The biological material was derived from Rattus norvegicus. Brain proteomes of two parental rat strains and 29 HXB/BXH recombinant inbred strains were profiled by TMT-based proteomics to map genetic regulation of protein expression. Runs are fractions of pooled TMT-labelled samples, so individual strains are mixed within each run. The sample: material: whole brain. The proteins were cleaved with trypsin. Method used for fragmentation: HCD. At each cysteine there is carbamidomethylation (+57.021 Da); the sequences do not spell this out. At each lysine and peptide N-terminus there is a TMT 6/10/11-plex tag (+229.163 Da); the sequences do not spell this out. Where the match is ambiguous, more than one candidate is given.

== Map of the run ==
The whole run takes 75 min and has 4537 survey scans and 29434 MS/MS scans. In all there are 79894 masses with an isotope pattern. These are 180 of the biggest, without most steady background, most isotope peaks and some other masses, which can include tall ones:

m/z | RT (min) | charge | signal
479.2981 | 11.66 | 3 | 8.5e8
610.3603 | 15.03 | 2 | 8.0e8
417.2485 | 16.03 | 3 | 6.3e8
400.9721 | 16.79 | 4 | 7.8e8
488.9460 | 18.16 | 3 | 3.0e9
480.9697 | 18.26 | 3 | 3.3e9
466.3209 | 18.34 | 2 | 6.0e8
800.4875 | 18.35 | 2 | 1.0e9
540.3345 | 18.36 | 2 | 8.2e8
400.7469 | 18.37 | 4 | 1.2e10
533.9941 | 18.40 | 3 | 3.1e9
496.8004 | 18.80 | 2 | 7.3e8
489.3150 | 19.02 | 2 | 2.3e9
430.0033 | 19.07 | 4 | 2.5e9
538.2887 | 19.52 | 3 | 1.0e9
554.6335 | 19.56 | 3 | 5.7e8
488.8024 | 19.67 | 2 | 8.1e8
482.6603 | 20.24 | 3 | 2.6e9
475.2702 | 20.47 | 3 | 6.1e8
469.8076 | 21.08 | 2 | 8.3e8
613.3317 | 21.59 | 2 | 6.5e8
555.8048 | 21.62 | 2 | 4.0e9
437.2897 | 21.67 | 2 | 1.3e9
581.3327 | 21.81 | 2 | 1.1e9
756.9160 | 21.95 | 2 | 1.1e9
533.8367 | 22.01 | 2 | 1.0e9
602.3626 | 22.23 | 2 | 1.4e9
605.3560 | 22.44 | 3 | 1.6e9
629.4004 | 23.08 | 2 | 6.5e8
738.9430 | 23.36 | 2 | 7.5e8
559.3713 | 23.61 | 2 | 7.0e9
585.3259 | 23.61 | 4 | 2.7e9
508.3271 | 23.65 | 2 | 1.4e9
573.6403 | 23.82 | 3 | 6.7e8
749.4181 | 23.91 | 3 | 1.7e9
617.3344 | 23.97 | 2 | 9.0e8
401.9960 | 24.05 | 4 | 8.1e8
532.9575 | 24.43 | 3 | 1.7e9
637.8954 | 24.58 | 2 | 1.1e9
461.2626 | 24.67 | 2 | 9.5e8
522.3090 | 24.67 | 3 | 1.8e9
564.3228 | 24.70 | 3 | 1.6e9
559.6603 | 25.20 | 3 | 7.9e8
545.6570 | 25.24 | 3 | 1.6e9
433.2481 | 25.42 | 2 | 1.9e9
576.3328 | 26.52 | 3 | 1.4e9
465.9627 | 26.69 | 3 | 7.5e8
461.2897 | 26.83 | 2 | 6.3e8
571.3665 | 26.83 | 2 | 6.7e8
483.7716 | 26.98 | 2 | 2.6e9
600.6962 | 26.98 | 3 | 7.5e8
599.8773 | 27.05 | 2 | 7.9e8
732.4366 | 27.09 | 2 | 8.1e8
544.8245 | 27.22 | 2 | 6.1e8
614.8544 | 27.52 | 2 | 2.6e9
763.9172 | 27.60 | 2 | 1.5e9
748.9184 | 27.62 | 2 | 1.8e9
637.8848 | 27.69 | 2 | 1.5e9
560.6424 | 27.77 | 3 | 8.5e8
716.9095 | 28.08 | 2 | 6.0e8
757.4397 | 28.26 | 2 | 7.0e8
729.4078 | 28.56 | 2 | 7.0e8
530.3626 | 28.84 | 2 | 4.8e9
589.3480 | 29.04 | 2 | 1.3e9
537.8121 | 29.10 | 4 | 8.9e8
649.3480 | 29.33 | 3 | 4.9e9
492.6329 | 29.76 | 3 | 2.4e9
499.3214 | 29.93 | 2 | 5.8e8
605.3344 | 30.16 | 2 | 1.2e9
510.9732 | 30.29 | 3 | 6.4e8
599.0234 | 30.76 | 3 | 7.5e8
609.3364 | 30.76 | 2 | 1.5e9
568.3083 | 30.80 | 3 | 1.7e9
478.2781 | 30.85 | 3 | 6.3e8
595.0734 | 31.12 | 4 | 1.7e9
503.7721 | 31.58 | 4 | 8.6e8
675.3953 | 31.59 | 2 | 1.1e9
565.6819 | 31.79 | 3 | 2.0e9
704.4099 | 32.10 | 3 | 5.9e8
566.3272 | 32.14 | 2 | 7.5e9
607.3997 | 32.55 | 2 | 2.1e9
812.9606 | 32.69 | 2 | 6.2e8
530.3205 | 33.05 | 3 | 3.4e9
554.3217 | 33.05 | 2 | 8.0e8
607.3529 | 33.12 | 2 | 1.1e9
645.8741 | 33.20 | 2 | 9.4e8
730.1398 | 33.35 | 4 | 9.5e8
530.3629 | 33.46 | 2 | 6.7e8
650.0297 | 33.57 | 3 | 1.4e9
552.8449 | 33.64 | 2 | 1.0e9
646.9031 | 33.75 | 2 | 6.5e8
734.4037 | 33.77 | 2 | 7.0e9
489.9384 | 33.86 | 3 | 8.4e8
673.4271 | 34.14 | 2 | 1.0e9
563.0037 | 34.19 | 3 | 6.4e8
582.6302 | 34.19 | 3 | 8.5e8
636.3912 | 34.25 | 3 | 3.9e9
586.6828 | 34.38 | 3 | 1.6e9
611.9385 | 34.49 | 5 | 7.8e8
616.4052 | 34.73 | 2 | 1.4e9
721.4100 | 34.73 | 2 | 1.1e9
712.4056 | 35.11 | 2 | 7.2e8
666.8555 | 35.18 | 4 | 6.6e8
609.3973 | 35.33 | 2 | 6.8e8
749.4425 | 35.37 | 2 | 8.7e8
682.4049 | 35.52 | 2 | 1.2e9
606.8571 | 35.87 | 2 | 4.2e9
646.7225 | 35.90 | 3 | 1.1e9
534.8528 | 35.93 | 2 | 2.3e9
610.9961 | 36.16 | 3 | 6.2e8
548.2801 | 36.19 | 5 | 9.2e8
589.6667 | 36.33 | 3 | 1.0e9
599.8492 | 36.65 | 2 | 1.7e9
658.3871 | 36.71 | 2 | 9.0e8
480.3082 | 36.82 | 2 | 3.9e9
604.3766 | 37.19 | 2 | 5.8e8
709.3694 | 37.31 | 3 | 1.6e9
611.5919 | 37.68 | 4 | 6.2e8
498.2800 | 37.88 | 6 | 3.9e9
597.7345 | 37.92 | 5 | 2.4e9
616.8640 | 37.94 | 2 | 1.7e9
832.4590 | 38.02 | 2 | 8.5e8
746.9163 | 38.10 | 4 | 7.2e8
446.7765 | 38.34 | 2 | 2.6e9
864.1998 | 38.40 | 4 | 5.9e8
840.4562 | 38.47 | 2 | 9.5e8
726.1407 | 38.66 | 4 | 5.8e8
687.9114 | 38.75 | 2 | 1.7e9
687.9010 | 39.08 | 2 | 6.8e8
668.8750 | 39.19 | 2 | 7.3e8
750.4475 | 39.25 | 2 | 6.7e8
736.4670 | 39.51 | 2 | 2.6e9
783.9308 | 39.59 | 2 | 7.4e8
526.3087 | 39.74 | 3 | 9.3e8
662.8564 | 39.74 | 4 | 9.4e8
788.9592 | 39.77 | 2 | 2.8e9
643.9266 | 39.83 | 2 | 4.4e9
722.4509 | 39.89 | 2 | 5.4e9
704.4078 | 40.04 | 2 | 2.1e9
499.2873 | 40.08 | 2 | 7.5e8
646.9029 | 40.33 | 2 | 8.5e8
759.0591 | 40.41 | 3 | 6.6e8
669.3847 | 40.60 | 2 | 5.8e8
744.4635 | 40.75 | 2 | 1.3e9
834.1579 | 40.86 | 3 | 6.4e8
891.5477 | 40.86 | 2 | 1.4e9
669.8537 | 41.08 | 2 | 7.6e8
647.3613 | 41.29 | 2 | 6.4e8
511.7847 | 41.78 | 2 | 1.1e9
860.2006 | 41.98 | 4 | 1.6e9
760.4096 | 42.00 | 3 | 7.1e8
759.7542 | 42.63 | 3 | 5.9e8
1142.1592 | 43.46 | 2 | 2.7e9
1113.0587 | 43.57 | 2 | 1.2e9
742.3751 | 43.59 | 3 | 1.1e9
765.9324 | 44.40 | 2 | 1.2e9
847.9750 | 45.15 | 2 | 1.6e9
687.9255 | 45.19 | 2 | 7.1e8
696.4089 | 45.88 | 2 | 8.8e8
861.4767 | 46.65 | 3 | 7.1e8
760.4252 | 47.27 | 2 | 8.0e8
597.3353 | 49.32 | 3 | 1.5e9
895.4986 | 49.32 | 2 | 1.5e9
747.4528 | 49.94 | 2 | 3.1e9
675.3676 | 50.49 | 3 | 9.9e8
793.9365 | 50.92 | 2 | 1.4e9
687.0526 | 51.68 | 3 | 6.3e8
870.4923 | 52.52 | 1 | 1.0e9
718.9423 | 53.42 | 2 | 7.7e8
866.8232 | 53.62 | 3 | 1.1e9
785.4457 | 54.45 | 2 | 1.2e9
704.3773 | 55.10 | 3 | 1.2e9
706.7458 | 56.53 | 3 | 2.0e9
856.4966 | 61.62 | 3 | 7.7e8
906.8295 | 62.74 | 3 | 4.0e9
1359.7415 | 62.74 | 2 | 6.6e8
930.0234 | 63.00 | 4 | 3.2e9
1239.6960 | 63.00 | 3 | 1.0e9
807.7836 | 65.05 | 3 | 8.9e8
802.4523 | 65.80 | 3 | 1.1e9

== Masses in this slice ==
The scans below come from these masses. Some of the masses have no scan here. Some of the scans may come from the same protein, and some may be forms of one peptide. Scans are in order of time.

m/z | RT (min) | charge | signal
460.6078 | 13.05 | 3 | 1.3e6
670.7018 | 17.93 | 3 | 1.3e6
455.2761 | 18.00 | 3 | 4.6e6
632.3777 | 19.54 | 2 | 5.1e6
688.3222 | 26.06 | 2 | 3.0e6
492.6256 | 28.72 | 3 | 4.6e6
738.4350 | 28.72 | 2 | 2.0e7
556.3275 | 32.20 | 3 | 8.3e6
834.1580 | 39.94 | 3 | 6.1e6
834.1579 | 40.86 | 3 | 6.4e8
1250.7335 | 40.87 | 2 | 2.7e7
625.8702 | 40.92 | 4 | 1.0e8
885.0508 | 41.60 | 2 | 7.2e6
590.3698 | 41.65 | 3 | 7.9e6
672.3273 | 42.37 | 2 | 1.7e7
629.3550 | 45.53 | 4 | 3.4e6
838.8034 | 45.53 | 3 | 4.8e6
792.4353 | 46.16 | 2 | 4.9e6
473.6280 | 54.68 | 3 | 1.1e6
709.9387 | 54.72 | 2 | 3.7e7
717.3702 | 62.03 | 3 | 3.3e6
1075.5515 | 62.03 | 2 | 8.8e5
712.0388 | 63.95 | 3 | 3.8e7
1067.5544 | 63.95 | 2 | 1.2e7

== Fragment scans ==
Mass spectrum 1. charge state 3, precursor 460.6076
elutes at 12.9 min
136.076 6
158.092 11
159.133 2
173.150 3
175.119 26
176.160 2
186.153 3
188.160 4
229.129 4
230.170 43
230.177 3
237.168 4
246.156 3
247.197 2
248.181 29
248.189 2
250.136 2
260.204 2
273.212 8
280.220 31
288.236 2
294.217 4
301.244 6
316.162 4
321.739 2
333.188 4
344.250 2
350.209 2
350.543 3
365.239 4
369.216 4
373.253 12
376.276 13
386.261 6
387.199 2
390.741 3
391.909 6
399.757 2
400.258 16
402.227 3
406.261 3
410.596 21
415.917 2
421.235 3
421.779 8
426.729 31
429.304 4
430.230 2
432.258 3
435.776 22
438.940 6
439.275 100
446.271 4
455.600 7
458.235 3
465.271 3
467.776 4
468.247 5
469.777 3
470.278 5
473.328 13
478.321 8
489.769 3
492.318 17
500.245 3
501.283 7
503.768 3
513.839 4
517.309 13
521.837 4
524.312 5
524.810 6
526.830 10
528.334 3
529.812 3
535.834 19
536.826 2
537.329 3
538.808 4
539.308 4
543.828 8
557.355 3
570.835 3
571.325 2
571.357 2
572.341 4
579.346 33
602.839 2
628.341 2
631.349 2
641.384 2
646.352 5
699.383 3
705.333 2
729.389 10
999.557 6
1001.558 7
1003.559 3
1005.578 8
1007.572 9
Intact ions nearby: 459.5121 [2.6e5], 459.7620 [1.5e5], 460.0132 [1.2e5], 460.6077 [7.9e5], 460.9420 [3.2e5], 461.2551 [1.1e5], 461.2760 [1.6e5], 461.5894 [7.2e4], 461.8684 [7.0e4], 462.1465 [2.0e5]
Match: KM(ox)EALSAR, probability 90%
Fragment assignments:
p-CH4SO(3+) 439.28
intact tag 230.17
y_1 175.12
y_5 517.31
y_1-NH3 158.09
y_7-CH4SO 729.39
b_5(2+) 13C 524.81
b_5(2+) 524.31
y_6 646.35
y_3-NH3 316.16
b_4(2+) 467.78
y_2-NH3 229.13
b_1(2+) 294.22
y_3 333.19
y_4 446.27
y_2 246.16
b_3(2+) 432.26
y_6-H2O 628.34

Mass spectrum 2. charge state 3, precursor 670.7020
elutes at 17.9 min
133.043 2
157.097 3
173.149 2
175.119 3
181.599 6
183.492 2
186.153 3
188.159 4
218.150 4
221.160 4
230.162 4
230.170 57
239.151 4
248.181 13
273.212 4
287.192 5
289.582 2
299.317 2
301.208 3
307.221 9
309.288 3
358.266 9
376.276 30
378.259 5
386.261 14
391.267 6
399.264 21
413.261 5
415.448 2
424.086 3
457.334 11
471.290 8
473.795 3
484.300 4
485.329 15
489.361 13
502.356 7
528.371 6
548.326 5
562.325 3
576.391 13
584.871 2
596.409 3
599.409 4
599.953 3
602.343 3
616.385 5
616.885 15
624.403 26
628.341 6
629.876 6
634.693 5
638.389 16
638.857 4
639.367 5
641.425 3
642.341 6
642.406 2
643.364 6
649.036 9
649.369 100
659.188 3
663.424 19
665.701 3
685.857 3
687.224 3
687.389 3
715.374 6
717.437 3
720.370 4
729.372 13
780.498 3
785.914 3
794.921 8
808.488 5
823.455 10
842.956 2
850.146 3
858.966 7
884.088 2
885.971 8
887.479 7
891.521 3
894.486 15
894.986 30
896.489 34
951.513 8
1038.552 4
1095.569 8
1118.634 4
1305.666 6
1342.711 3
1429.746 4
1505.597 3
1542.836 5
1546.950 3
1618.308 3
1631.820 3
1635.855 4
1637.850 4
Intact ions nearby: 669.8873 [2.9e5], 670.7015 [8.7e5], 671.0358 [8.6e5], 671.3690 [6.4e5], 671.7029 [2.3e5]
Match: GVVRPSM(ox)SQCSSLK, probability 99%
Fragment assignments:
p-CH4SO(3+) 649.37
intact tag 230.17
y_1 376.28
b_4-NH3 624.40
y_4 663.42
b_3 485.33
b_2 386.26
y_2 489.36
y_3 576.39
a_3 457.33
y_5 823.46
a_2 358.27
y_6 951.51
y_10-CH4SO 1305.67
b_6-NH3 808.49
b_1 287.19
b_6(2+) 413.26
y_7 1038.55
b_4 641.43
immonium C(cam) 133.04

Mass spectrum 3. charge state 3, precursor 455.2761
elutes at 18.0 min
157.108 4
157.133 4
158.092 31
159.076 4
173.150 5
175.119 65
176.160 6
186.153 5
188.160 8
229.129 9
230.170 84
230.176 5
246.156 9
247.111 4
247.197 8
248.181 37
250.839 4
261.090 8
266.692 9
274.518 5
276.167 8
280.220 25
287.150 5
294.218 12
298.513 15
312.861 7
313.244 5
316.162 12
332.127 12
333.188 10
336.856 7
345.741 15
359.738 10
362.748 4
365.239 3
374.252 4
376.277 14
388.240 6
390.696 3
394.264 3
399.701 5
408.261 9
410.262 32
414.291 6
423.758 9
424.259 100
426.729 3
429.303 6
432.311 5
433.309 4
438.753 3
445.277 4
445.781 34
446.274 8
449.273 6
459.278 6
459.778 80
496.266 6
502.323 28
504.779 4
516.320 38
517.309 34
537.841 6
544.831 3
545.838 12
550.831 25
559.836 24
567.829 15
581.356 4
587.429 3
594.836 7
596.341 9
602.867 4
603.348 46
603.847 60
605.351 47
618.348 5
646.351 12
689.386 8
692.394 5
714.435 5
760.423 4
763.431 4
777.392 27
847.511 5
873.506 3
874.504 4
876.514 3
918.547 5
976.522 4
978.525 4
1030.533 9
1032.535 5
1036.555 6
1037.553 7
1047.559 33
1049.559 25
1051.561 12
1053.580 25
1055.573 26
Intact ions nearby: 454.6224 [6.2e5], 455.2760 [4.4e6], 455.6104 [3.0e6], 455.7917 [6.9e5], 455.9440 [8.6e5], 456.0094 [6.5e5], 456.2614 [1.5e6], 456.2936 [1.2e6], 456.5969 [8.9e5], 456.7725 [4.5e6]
Compared with scan 1, the neutral mass is about 15.99 Da lighter. Shared peaks include that scan's b_1(2+), y_1, y_2, y_3, y_4, y_5 and y_6. Moved by the same mass, divided by the ion's charge: scan 1's b_3(2+) to 424.26, b_4(2+) to 459.78, b_5(2+) to 516.32.
Match: KMEALSAR, probability 99%
Fragment assignments:
b_3(2+) 424.26
intact tag 230.17
b_4(2+) 459.78
y_1 175.12
b_5(2+) 516.32
y_5 517.31
y_1-NH3 158.09
y_7 777.39
b_6-H2O(2+) 550.83
b_6(2+) 559.84
b_1(2+) 294.22
y_6 646.35
y_3-NH3 316.16
internal MEA 332.13
y_3 333.19
b_2(2+) 359.74
y_2-NH3 229.13
y_2 246.16
y_4 446.27
p-H2O(3+) 449.27
b_4 918.55
b_3 847.51
y_1-H2O 157.11
b_1 587.43

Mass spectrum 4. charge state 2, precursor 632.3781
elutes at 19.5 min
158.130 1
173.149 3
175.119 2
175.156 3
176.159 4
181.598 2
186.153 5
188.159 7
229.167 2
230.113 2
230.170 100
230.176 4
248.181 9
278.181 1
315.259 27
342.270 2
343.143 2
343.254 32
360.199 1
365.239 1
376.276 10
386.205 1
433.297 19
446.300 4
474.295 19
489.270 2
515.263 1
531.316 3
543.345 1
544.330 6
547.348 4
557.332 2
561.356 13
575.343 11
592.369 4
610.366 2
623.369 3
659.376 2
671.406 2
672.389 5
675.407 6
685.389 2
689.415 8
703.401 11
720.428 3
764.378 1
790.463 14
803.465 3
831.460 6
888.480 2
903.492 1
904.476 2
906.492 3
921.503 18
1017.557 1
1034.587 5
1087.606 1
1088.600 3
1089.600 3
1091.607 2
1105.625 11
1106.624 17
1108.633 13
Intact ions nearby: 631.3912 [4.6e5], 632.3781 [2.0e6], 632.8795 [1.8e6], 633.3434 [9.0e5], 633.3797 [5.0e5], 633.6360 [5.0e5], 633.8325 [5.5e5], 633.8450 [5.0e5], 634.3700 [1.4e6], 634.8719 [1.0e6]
Match: IMTQQGK, probability 99%
Fragment assignments:
intact tag 230.17
b_1 343.25
a_1 315.26
y_2 433.30
b_2 474.30
y_6 921.50
y_5 790.46
y_3 561.36
b_4 703.40
b_3 575.34
y_1 376.28
y_4 689.42
b_5 831.46
y_3-NH3 544.33
a_4 675.41
y_4-NH3 672.39
a_2 446.30
a_3 547.35
p-H2O(2+) 623.37
a_5 803.47
b_3-H2O 557.33
b_6 888.48
b_4-H2O 685.39
y_4-H2O 671.41
y_6-NH3 904.48
internal TQ 230.11
y_3-H2O 543.35
y_6-H2O 903.49

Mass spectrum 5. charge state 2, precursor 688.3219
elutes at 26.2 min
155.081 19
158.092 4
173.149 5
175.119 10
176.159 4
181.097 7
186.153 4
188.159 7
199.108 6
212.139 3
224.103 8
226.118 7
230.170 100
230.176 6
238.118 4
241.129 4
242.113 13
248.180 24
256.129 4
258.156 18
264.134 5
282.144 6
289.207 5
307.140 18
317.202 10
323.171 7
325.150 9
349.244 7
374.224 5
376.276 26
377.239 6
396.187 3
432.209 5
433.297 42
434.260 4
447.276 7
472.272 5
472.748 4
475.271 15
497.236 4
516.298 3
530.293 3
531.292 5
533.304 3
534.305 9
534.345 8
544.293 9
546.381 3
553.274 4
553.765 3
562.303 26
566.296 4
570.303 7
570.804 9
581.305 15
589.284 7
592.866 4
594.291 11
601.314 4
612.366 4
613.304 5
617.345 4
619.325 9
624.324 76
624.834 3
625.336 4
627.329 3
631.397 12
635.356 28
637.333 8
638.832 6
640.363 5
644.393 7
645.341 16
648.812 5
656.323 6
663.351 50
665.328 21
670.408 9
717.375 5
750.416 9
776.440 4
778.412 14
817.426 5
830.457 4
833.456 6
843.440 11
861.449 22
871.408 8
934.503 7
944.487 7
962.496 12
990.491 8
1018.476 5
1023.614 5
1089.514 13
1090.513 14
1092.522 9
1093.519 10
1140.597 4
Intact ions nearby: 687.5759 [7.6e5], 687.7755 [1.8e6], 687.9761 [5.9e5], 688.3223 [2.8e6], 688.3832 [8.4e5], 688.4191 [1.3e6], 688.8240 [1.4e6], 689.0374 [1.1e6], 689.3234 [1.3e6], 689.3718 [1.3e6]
Match: FGCALM(ox)EM(ox)R, probability 90%
Fragment assignments:
intact tag 230.17
b_6-CH4SO 861.45
b_4 665.33
y_2-CH4SO 258.16
b_5 778.41
b_3 594.29
y_1 175.12
a_5 750.42
b_7-CH4SO 990.49
a_4 637.33
a_1 349.24
b_1 377.24
p-CH4SO(2+) 656.32
y_1-NH3 158.09
a_3 566.30
b_2 434.26

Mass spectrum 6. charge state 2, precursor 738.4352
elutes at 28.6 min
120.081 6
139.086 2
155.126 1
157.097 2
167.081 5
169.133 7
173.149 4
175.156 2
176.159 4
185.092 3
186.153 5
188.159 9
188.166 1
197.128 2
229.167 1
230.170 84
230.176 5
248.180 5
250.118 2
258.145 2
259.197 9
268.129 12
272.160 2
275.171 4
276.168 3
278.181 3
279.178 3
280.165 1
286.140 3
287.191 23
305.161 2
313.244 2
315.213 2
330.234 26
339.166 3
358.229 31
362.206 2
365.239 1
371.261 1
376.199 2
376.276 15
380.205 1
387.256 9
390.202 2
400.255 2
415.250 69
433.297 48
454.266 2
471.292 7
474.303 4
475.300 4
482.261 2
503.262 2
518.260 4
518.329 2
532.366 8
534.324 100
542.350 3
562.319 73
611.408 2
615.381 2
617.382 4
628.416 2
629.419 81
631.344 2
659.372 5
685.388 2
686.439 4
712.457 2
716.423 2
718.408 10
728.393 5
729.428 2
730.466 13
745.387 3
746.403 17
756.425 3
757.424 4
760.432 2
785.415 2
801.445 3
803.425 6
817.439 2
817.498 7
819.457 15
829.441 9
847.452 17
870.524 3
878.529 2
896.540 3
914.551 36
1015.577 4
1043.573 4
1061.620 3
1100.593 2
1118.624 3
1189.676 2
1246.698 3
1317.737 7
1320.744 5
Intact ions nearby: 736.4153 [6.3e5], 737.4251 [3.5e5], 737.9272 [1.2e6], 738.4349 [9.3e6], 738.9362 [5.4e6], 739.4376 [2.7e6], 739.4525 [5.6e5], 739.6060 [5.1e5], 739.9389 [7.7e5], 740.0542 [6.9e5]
Match: GAGFPSTPVGK, probability 99%
Fragment assignments:
a_4 534.32
intact tag 230.17
y_4 629.42
b_4 562.32
b_3 415.25
y_2 433.30
y_7 914.55
b_2 358.23
a_2 330.23
b_1 287.19
b_6 746.40
b_7 847.45
y_1 376.28
a_7 819.46
y_5 730.47
internal PST-H2O 268.13
a_6 718.41
b_7-H2O 829.44
a_3 387.26
a_1 259.20
y_3 532.37
y_6 817.50
internal PV-CO 169.13
immonium F 120.08
b_6-H2O 728.39
b_5 659.37
internal PS-H2O 167.08
a_9 1015.58
b_9 1043.57
internal PST 286.14
y_7-H2O 896.54
y_8 1061.62
internal PS 185.09
y_4-H2O 611.41
y_10 1189.68
p-H2O(2+) 729.43
internal PSTPV 482.26
y_5-H2O 712.46
internal PV 197.13
b_10 1100.59
internal VG 157.10

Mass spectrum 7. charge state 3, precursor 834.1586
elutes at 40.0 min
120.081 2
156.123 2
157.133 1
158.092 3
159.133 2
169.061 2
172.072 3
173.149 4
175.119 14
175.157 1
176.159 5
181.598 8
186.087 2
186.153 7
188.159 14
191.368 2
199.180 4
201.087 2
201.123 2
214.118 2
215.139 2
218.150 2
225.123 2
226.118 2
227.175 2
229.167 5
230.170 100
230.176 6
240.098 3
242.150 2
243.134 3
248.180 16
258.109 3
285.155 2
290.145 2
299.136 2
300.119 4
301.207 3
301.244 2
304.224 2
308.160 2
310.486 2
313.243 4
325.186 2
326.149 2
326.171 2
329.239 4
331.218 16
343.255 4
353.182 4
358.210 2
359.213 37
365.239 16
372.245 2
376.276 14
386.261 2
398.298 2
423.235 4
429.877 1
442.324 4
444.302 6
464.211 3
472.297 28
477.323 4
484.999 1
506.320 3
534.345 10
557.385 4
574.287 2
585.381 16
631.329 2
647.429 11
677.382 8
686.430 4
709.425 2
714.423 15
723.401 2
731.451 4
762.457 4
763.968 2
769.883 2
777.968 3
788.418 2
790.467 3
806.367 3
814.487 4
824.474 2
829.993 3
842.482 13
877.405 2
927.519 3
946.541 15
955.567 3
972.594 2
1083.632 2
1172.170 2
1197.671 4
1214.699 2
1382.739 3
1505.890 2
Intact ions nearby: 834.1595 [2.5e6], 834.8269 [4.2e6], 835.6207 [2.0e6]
Match: ELIEQLQNKPSDLGTK, probability 99%
Fragment assignments:
intact tag 230.17
b_1 359.21
b_2 472.30
b_3 585.38
a_1 331.22
y_7 946.54
b_4 714.42
y_1 376.28
b_5 842.48
y_4 647.43
y_3 534.35
a_2 444.30
a_5 814.49
b_8 1197.67
y_2 477.32
internal PSD 300.12
a_4 686.43
y_5 762.46
a_3 557.39
b_6 955.57
b_9(2+) 777.97
y_11(2+) 829.99
b_12(2+) 927.52
b_5-H2O 824.47
b_7 1083.63
y_9(2+) 709.43

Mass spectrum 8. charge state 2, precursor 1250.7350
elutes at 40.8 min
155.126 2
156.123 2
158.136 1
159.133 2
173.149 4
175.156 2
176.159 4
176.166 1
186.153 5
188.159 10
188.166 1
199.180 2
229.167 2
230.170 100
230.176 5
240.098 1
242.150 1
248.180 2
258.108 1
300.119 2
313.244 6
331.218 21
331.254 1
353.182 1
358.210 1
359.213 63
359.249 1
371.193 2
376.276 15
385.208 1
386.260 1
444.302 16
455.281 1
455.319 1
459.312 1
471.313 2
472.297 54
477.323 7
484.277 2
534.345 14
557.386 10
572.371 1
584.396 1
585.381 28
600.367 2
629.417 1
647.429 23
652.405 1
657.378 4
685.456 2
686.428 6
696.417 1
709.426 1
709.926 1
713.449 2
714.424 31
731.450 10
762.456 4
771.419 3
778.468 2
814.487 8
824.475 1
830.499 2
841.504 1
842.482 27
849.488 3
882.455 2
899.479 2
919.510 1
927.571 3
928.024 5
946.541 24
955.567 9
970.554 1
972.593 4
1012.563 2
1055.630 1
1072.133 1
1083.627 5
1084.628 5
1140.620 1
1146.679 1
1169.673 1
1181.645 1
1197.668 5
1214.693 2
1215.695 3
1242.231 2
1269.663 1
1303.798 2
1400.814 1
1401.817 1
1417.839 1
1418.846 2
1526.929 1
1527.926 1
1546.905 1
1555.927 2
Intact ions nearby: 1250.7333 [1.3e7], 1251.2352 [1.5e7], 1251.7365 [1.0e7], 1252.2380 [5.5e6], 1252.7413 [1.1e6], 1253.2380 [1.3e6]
Same neutral mass as scan 7, at another charge. Shared peaks include that scan's b_8, y_1, y_2, y_3, y_4, y_5, y_7 and y_9(2+).
Match: ELIEQLQNKPSDLGTK, probability 99%
Fragment assignments:
intact tag 230.17
b_1 359.21
b_2 472.30
b_4 714.42
b_3 585.38
b_5 842.48
y_7 946.54
y_4 647.43
a_1 331.22
a_2 444.30
y_1 376.28
y_3 534.35
a_3 557.39
b_6 955.57
a_5 814.49
y_2 477.32
a_4 686.43
b_7 13C 1084.63
b_7 1083.63
b_8 1197.67
y_5 762.46
internal KPSD 657.38
a_6 927.57
y_6 849.49
y_8 1303.80
p-NH3(2+) 1242.23
internal LQNK 713.45
internal PSD 300.12
internal QNK 600.37
y_9 13C 1418.85
internal LIEQ 484.28
internal IEQ 371.19
internal QL 242.15
b_5-H2O 824.48
y_1-NH3 359.25
a_7 1055.63
internal IEQ-H2O 353.18
internal EQ 258.11
internal EQ-H2O 240.10
y_4-H2O 629.42
y_8(2+) 652.41
y_9 1417.84
y_9(2+) 13C 709.93
a_8 1169.67
internal KP 455.32
y_9(2+) 709.43
y_9-NH3 13C 1401.82
y_2-H2O 459.31
b_4-H2O 696.42
y_9-NH3 1400.81

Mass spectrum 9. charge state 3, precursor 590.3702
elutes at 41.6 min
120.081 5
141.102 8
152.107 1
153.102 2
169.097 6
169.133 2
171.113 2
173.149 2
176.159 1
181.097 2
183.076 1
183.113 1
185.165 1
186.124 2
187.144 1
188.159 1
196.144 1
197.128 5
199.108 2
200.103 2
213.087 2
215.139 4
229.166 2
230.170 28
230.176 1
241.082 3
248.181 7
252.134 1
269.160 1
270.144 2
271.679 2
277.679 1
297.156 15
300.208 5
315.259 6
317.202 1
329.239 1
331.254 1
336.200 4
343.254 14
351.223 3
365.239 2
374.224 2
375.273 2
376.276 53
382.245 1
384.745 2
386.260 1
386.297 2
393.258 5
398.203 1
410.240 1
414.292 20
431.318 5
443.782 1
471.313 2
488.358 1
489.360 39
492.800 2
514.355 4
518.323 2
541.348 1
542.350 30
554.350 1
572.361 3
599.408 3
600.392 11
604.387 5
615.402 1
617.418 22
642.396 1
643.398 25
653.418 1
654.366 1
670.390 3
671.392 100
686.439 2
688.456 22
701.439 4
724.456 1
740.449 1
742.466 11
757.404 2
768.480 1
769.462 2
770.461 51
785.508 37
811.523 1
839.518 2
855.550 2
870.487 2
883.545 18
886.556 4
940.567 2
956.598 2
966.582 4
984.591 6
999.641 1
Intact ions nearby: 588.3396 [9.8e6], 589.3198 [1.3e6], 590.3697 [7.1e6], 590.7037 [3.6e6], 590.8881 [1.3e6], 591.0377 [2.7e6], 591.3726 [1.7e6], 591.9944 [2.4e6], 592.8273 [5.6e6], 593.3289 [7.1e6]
Match: LAQEVLTPAQIK, probability 99%
Fragment assignments:
b_4 671.39
y_1 376.28
b_5 770.46
y_2 489.36
y_5 785.51
b_3 542.35
intact tag 230.17
a_4 643.40
y_3 617.42
y_4 688.46
b_2 414.29
b_6 883.55
internal PAQ 297.16
b_1 343.25
a_5 742.47
y_3-NH3 600.39
internal PA-CO 141.10
a_1 315.26
internal PA 169.10
b_7 984.59
y_5(2+) 393.26
internal LT-H2O 197.13
y_6 886.56
b_7-H2O 966.58
a_3 514.36
internal LT 215.14
y_3-H2O 599.41
a_6 855.55
internal AQ 200.10
a_2 386.30
y_5-NH3(2+) 384.75
internal TP-H2O 181.10
internal TP-CO 171.11
a_7 956.60
internal TP 199.11
internal TPA 270.14
internal TPAQ 398.20
y_6(2+) 443.78
internal LT-CO 187.14
internal PAQI 410.24
b_4-NH3 654.37
internal TPA-H2O 252.13
y_5-NH3 768.48
y_8-NH3(2+) 541.35
y_7 999.64

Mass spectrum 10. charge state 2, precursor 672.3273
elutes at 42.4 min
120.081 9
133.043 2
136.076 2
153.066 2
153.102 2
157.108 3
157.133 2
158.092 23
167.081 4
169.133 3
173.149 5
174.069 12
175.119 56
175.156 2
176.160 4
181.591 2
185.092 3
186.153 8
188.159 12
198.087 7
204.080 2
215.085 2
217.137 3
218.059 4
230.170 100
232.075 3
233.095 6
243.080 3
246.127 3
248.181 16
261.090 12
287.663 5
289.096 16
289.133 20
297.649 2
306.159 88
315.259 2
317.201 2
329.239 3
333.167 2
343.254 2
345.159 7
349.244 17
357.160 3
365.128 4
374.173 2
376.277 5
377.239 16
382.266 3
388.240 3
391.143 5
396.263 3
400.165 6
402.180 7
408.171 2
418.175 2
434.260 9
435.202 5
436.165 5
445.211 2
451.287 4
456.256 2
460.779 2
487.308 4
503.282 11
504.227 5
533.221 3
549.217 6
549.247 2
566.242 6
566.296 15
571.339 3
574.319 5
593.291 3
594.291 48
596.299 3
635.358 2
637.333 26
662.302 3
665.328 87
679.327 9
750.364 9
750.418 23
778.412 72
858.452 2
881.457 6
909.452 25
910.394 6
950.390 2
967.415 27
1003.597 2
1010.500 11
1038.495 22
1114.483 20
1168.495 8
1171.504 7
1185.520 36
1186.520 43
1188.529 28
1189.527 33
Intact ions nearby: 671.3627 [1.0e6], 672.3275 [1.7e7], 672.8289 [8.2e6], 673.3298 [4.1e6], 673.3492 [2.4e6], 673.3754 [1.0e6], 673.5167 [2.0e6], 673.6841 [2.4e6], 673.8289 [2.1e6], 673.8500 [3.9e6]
Compared with scan 5, this peptide measures about 31.99 Da lighter. The peaks in common include scan 5's b_1, b_2, b_3, b_4, b_5 and y_1.
Match: FGCALMEMR, probability 99%
Fragment assignments:
intact tag 230.17
y_2 306.16
b_4 665.33
b_5 778.41
y_1 175.12
b_3 594.29
y_8 967.42
a_4 637.33
b_6 909.45
a_5 750.42
y_1-NH3 158.09
b_7 1038.50
y_2-NH3 289.13
a_1 349.24
internal GCA 289.10
b_1 377.24
a_3 566.30
internal ME 261.09
a_7 1010.50
y_6 750.36
y_5 679.33
b_2 434.26
immonium F 120.08
internal CAL 345.16
internal GCAL 402.18
y_4-NH3 549.22
a_6 881.46
y_7 910.39
y_4 566.24
internal ME-CO 233.10
y_3 435.20
internal GC 218.06
internal CA 232.08
y_5-NH3 662.30
internal ME-H2O 243.08
y_1-H2O 157.11
immonium C(cam) 133.04
internal CA-CO 204.08
y_3-NH3 418.18
y_8-NH3 950.39
internal ALME 445.21
internal LME 374.17

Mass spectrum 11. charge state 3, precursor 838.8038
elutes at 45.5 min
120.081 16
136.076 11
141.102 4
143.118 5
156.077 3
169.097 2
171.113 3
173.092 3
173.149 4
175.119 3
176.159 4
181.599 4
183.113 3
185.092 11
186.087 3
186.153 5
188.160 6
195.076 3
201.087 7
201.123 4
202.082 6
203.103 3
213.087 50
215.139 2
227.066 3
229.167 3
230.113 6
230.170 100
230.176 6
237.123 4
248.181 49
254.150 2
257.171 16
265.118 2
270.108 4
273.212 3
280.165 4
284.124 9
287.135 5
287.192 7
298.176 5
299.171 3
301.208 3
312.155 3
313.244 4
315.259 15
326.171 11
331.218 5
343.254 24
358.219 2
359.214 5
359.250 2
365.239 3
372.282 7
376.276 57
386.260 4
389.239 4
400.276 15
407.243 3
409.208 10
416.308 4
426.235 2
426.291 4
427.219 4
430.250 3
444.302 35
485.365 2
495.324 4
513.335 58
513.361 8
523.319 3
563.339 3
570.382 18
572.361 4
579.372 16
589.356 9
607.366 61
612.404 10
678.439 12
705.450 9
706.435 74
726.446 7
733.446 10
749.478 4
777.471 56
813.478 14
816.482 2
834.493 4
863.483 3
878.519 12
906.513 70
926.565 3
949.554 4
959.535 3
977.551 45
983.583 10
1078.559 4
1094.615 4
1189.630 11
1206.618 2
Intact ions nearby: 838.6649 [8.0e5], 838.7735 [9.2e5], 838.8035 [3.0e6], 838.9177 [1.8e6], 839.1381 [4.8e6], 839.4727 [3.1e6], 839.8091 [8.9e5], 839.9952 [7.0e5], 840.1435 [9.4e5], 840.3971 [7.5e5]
Match: LTYVAEAPDLTQGLSNVHK, probability 99%
Fragment assignments:
intact tag 230.17
b_4 706.44
b_6 906.51
b_3 607.37
y_2 513.34
y_1 376.28
b_5 777.47
internal PD 213.09
b_7 977.55
b_2 444.30
b_1 343.25
y_2(2+) 257.17
a_3 579.37
a_1 315.26
y_5 813.48
a_4 678.44
a_6 878.52
immonium Y 136.08
internal PDL 326.17
b_9 1189.63
internal PD-CO 185.09
y_3 612.40
y_7 983.58
internal APD 284.12
b_3-H2O 589.36
y_4 726.45
internal AE 201.09
internal TQ 230.11
internal SN 202.08
internal VA-CO 143.12
internal TQG 287.14
b_2-H2O 426.29
y_2-H2O 495.32
internal PDLT 427.22
a_5 749.48
a_2 416.31
a_7 949.55
internal LS 201.12
y_8-NH3 1094.62
internal AP-CO 141.10
internal TY-CO 237.12
y_6 926.57
b_7-H2O 959.54
internal LS-H2O 183.11
internal QGL 299.17
internal VA 171.11
y_5(2+) 407.24
internal QG 186.09
internal AE-CO 173.09
internal LT 215.14
y_1-NH3 359.25
internal TY 265.12
internal AP 169.10

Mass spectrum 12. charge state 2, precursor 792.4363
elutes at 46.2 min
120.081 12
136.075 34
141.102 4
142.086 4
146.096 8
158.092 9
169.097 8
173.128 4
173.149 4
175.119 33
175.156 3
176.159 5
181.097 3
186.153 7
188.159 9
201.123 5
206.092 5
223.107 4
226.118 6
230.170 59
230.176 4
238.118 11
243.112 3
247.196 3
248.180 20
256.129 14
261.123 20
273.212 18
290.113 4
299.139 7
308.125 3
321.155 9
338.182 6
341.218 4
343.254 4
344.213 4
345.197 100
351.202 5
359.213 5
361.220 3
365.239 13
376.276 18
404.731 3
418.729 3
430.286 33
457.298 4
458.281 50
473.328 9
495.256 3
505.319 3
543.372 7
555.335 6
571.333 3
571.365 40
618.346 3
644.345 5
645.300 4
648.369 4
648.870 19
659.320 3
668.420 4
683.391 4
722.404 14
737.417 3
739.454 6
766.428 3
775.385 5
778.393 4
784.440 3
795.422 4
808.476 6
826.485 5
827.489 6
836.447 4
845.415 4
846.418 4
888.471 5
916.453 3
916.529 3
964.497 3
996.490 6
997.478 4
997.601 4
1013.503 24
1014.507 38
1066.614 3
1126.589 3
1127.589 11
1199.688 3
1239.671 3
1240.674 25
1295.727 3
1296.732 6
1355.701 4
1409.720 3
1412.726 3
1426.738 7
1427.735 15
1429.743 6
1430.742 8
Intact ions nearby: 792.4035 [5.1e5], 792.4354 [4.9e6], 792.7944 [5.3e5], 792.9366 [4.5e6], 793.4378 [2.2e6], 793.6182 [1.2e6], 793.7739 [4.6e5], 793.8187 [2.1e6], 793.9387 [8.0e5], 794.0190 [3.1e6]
Match: DLLPASLGSYYR, probability 99%
Fragment assignments:
b_1 345.20
intact tag 230.17
b_2 458.28
b_3 571.37
immonium Y 136.08
a_2 430.29
y_1 175.12
y_9 1013.50
internal PAS 256.13
internal PAS-H2O 238.12
y_1-NH3 158.09
y_2-NH3 321.16
a_3 543.37
b_5 739.45
b_6-H2O 808.48
y_2 338.18
b_6 826.49
b_4 668.42
y_7 13C 846.42
internal GSY-H2O 290.11
y_7 845.42
y_5 645.30
y_8 916.45
y_10 1126.59
internal GSY 308.13
y_11 1239.67

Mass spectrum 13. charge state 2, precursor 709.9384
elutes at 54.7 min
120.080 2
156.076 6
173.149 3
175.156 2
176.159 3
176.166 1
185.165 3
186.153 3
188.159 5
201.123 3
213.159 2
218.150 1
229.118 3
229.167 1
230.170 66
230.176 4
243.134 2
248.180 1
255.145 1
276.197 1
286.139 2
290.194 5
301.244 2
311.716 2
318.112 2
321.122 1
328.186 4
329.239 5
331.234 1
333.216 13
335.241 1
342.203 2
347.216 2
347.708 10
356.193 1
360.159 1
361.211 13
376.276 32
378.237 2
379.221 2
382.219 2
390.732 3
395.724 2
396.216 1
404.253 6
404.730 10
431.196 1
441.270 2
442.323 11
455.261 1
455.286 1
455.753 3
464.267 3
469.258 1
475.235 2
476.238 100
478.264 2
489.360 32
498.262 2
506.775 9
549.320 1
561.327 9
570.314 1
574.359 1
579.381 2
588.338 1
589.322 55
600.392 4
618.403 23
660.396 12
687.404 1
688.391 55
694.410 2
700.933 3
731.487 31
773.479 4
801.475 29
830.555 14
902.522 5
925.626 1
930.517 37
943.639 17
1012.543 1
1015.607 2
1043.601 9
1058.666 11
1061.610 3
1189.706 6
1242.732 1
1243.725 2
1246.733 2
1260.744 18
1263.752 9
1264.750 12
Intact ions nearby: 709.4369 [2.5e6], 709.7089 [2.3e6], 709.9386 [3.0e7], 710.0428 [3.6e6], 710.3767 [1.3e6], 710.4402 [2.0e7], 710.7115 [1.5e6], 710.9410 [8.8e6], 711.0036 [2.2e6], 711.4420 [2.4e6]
Match: MDLVLELK, probability 99%
Fragment assignments:
b_2 476.24
intact tag 230.17
b_4 688.39
b_3 589.32
b_6 930.52
y_2 489.36
y_1 376.28
y_4 731.49
b_5 801.48
y_3 618.40
y_6 943.64
y_5 830.56
b_1 361.21
a_1 333.22
a_4 660.40
y_7 1058.67
a_3 561.33
b_7 1043.60
a_6 902.52
y_3-H2O 600.39
a_5 773.48
internal DLV 328.19
p-H2O(2+) 700.93
internal DL 229.12
internal DL-CO 201.12
internal LV-CO 185.17
internal LE 243.13
internal LV 213.16
a_7 1015.61
internal VLE 342.20
internal DLVL 441.27
internal LVLE 455.29
y_6-H2O 925.63

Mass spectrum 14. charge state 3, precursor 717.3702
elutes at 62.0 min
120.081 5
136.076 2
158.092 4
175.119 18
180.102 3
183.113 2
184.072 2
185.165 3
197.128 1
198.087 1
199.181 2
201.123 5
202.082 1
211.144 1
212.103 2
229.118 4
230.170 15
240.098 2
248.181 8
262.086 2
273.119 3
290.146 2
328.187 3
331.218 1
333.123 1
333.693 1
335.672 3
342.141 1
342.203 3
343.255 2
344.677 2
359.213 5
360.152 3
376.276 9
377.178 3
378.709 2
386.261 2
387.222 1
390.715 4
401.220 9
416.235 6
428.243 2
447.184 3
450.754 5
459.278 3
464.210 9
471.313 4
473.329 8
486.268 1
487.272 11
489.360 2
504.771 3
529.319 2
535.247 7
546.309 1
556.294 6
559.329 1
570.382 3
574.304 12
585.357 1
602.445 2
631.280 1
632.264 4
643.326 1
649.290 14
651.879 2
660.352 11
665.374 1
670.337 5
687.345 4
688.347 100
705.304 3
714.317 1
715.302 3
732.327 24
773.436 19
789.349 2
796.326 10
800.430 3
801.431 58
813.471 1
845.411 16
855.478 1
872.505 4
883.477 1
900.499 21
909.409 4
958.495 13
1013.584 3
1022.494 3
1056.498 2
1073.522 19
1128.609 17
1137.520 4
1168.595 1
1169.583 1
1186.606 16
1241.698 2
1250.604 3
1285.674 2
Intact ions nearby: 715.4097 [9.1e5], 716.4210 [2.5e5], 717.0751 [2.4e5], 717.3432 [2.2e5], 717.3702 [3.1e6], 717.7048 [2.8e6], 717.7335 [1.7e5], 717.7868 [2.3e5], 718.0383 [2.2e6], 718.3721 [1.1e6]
Match: EGASNLVIDLIM(ox)NASSDR, probability 99%
Fragment assignments:
b_5 688.35
b_6 801.43
y_7-CH4SO 732.33
b_7 900.50
a_6 773.44
y_10-CH4SO 1073.52
y_1 175.12
b_9 1128.61
y_8-CH4SO 845.41
y_11-CH4SO 1186.61
intact tag 230.17
y_6 649.29
y_9-CH4SO 958.50
b_4 574.30
a_5 660.35
b_3 487.27
y_7 796.33
y_4 464.21
y_5 535.25
b_2 416.24
b_4-H2O 556.29
internal ID-CO 201.12
b_5-H2O 670.34
b_1 359.21
internal ID 229.12
y_10 1137.52
y_6-NH3 632.26
y_8 909.41
y_1-NH3 158.09
a_7 872.51
y_11 1250.60
y_3 377.18
internal IDL 342.20
y_2-NH3 273.12
internal VID 328.19
b_8 1013.58
y_9 1022.49
y_3-NH3 360.15
a_3 459.28
y_4-NH3 447.18
internal SN-H2O 184.07
internal M(ox)N 262.09
y_2 290.15
y_12-CH4SO 1285.67
b_10 1241.70
b_7-NH3 883.48
a_4 546.31
internal M(ox)NA 333.12
a_1 331.22
internal SN 202.08
y_6-H2O 631.28

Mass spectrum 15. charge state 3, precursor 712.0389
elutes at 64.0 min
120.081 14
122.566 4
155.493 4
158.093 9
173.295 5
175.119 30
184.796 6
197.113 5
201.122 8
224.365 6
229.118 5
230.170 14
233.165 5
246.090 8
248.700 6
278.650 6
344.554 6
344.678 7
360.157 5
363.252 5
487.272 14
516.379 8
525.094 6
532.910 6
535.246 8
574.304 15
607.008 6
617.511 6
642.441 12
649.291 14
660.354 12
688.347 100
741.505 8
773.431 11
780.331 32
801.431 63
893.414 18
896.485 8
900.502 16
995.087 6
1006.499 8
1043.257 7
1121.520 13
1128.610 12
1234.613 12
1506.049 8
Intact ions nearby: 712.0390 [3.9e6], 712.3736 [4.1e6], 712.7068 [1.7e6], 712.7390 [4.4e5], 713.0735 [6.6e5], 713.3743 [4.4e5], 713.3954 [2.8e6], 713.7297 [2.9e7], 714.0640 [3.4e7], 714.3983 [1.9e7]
Relative to scan 14, this peptide measures about 15.99 Da lighter. Shared peaks include that scan's b_4, b_5, b_6, b_7, b_9, y_1, y_5 and y_6. Moved by the same mass: that scan's y_7 to 780.33, y_8 to 893.41, y_9 to 1006.50, y_10 to 1121.52, y_11 to 1234.61.
Match: EGASNLVIDLIMNASSDR, probability 99%
Fragment assignments:
b_5 688.35
b_6 801.43
y_7 780.33
y_1 175.12
y_8 893.41
b_7 900.50
b_4 574.30
y_6 649.29
b_3 487.27
intact tag 230.17
y_10 1121.52
a_5 660.35
y_11 1234.61
b_9 1128.61
a_6 773.43
y_1-NH3 158.09
y_9 1006.50
y_5 535.25
internal ID-CO 201.12
internal MN 246.09
internal ID 229.12

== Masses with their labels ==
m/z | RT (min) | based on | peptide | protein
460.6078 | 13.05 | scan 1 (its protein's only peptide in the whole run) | KM(ox)EALSAR | Camsap1 (rests on one peptide)
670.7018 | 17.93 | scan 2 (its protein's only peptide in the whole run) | GVVRPSM(ox)SQCSSLK | Iqsec1 (rests on one peptide)
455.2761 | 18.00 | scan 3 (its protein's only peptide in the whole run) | KMEALSAR | Camsap1 (rests on one peptide)
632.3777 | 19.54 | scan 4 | IMTQQGK | Nos1
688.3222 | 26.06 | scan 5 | FGCALM(ox)EM(ox)R | Nos1
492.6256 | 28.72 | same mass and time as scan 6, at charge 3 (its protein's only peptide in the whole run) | GAGFPSTPVGK | Lsm14b (rests on one peptide)
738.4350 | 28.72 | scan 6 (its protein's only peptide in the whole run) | GAGFPSTPVGK | Lsm14b (rests on one peptide)
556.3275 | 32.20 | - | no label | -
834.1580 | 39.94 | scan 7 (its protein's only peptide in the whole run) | ELIEQLQNKPSDLGTK | Stip1 (rests on one peptide)
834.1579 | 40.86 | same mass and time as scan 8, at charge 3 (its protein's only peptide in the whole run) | ELIEQLQNKPSDLGTK | Stip1 (rests on one peptide)
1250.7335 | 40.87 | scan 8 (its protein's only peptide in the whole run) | ELIEQLQNKPSDLGTK | Stip1 (rests on one peptide)
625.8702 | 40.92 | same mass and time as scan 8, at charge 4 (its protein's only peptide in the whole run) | ELIEQLQNKPSDLGTK | Stip1 (rests on one peptide)
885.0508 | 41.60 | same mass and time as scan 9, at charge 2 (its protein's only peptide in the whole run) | LAQEVLTPAQIK | Lancl3 (rests on one peptide)
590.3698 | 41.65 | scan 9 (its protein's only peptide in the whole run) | LAQEVLTPAQIK | Lancl3 (rests on one peptide)
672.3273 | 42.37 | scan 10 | FGCALMEMR | Nos1
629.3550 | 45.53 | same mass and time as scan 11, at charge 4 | LTYVAEAPDLTQGLSNVHK | Nos1
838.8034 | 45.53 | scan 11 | LTYVAEAPDLTQGLSNVHK | Nos1
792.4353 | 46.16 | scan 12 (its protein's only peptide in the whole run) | DLLPASLGSYYR | Ptprg (rests on one peptide)
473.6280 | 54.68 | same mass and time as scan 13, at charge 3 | MDLVLELK | Itpr1
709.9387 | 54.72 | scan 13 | MDLVLELK | Itpr1
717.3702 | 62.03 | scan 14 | EGASNLVIDLIM(ox)NASSDR | Itpr1
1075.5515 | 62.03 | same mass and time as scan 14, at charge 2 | EGASNLVIDLIM(ox)NASSDR | Itpr1
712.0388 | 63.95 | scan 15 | EGASNLVIDLIMNASSDR | Itpr1
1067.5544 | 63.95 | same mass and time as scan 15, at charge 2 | EGASNLVIDLIMNASSDR | Itpr1

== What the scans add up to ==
- Scans 4, 5, 10 and 11: 3 peptides of Nitric oxide synthase 1 (Nos1, P29476). These scans cover residues 821-829, 971-989 and 1365-1371 of its 1429 residues.
- Scans 13, 14 and 15: 2 peptides of Inositol 1,4,5-trisphosphate-gated calcium channel ITPR1 (Itpr1, P29994). These scans cover residues 1802-1819 and 2082-2089 of its 2750 residues.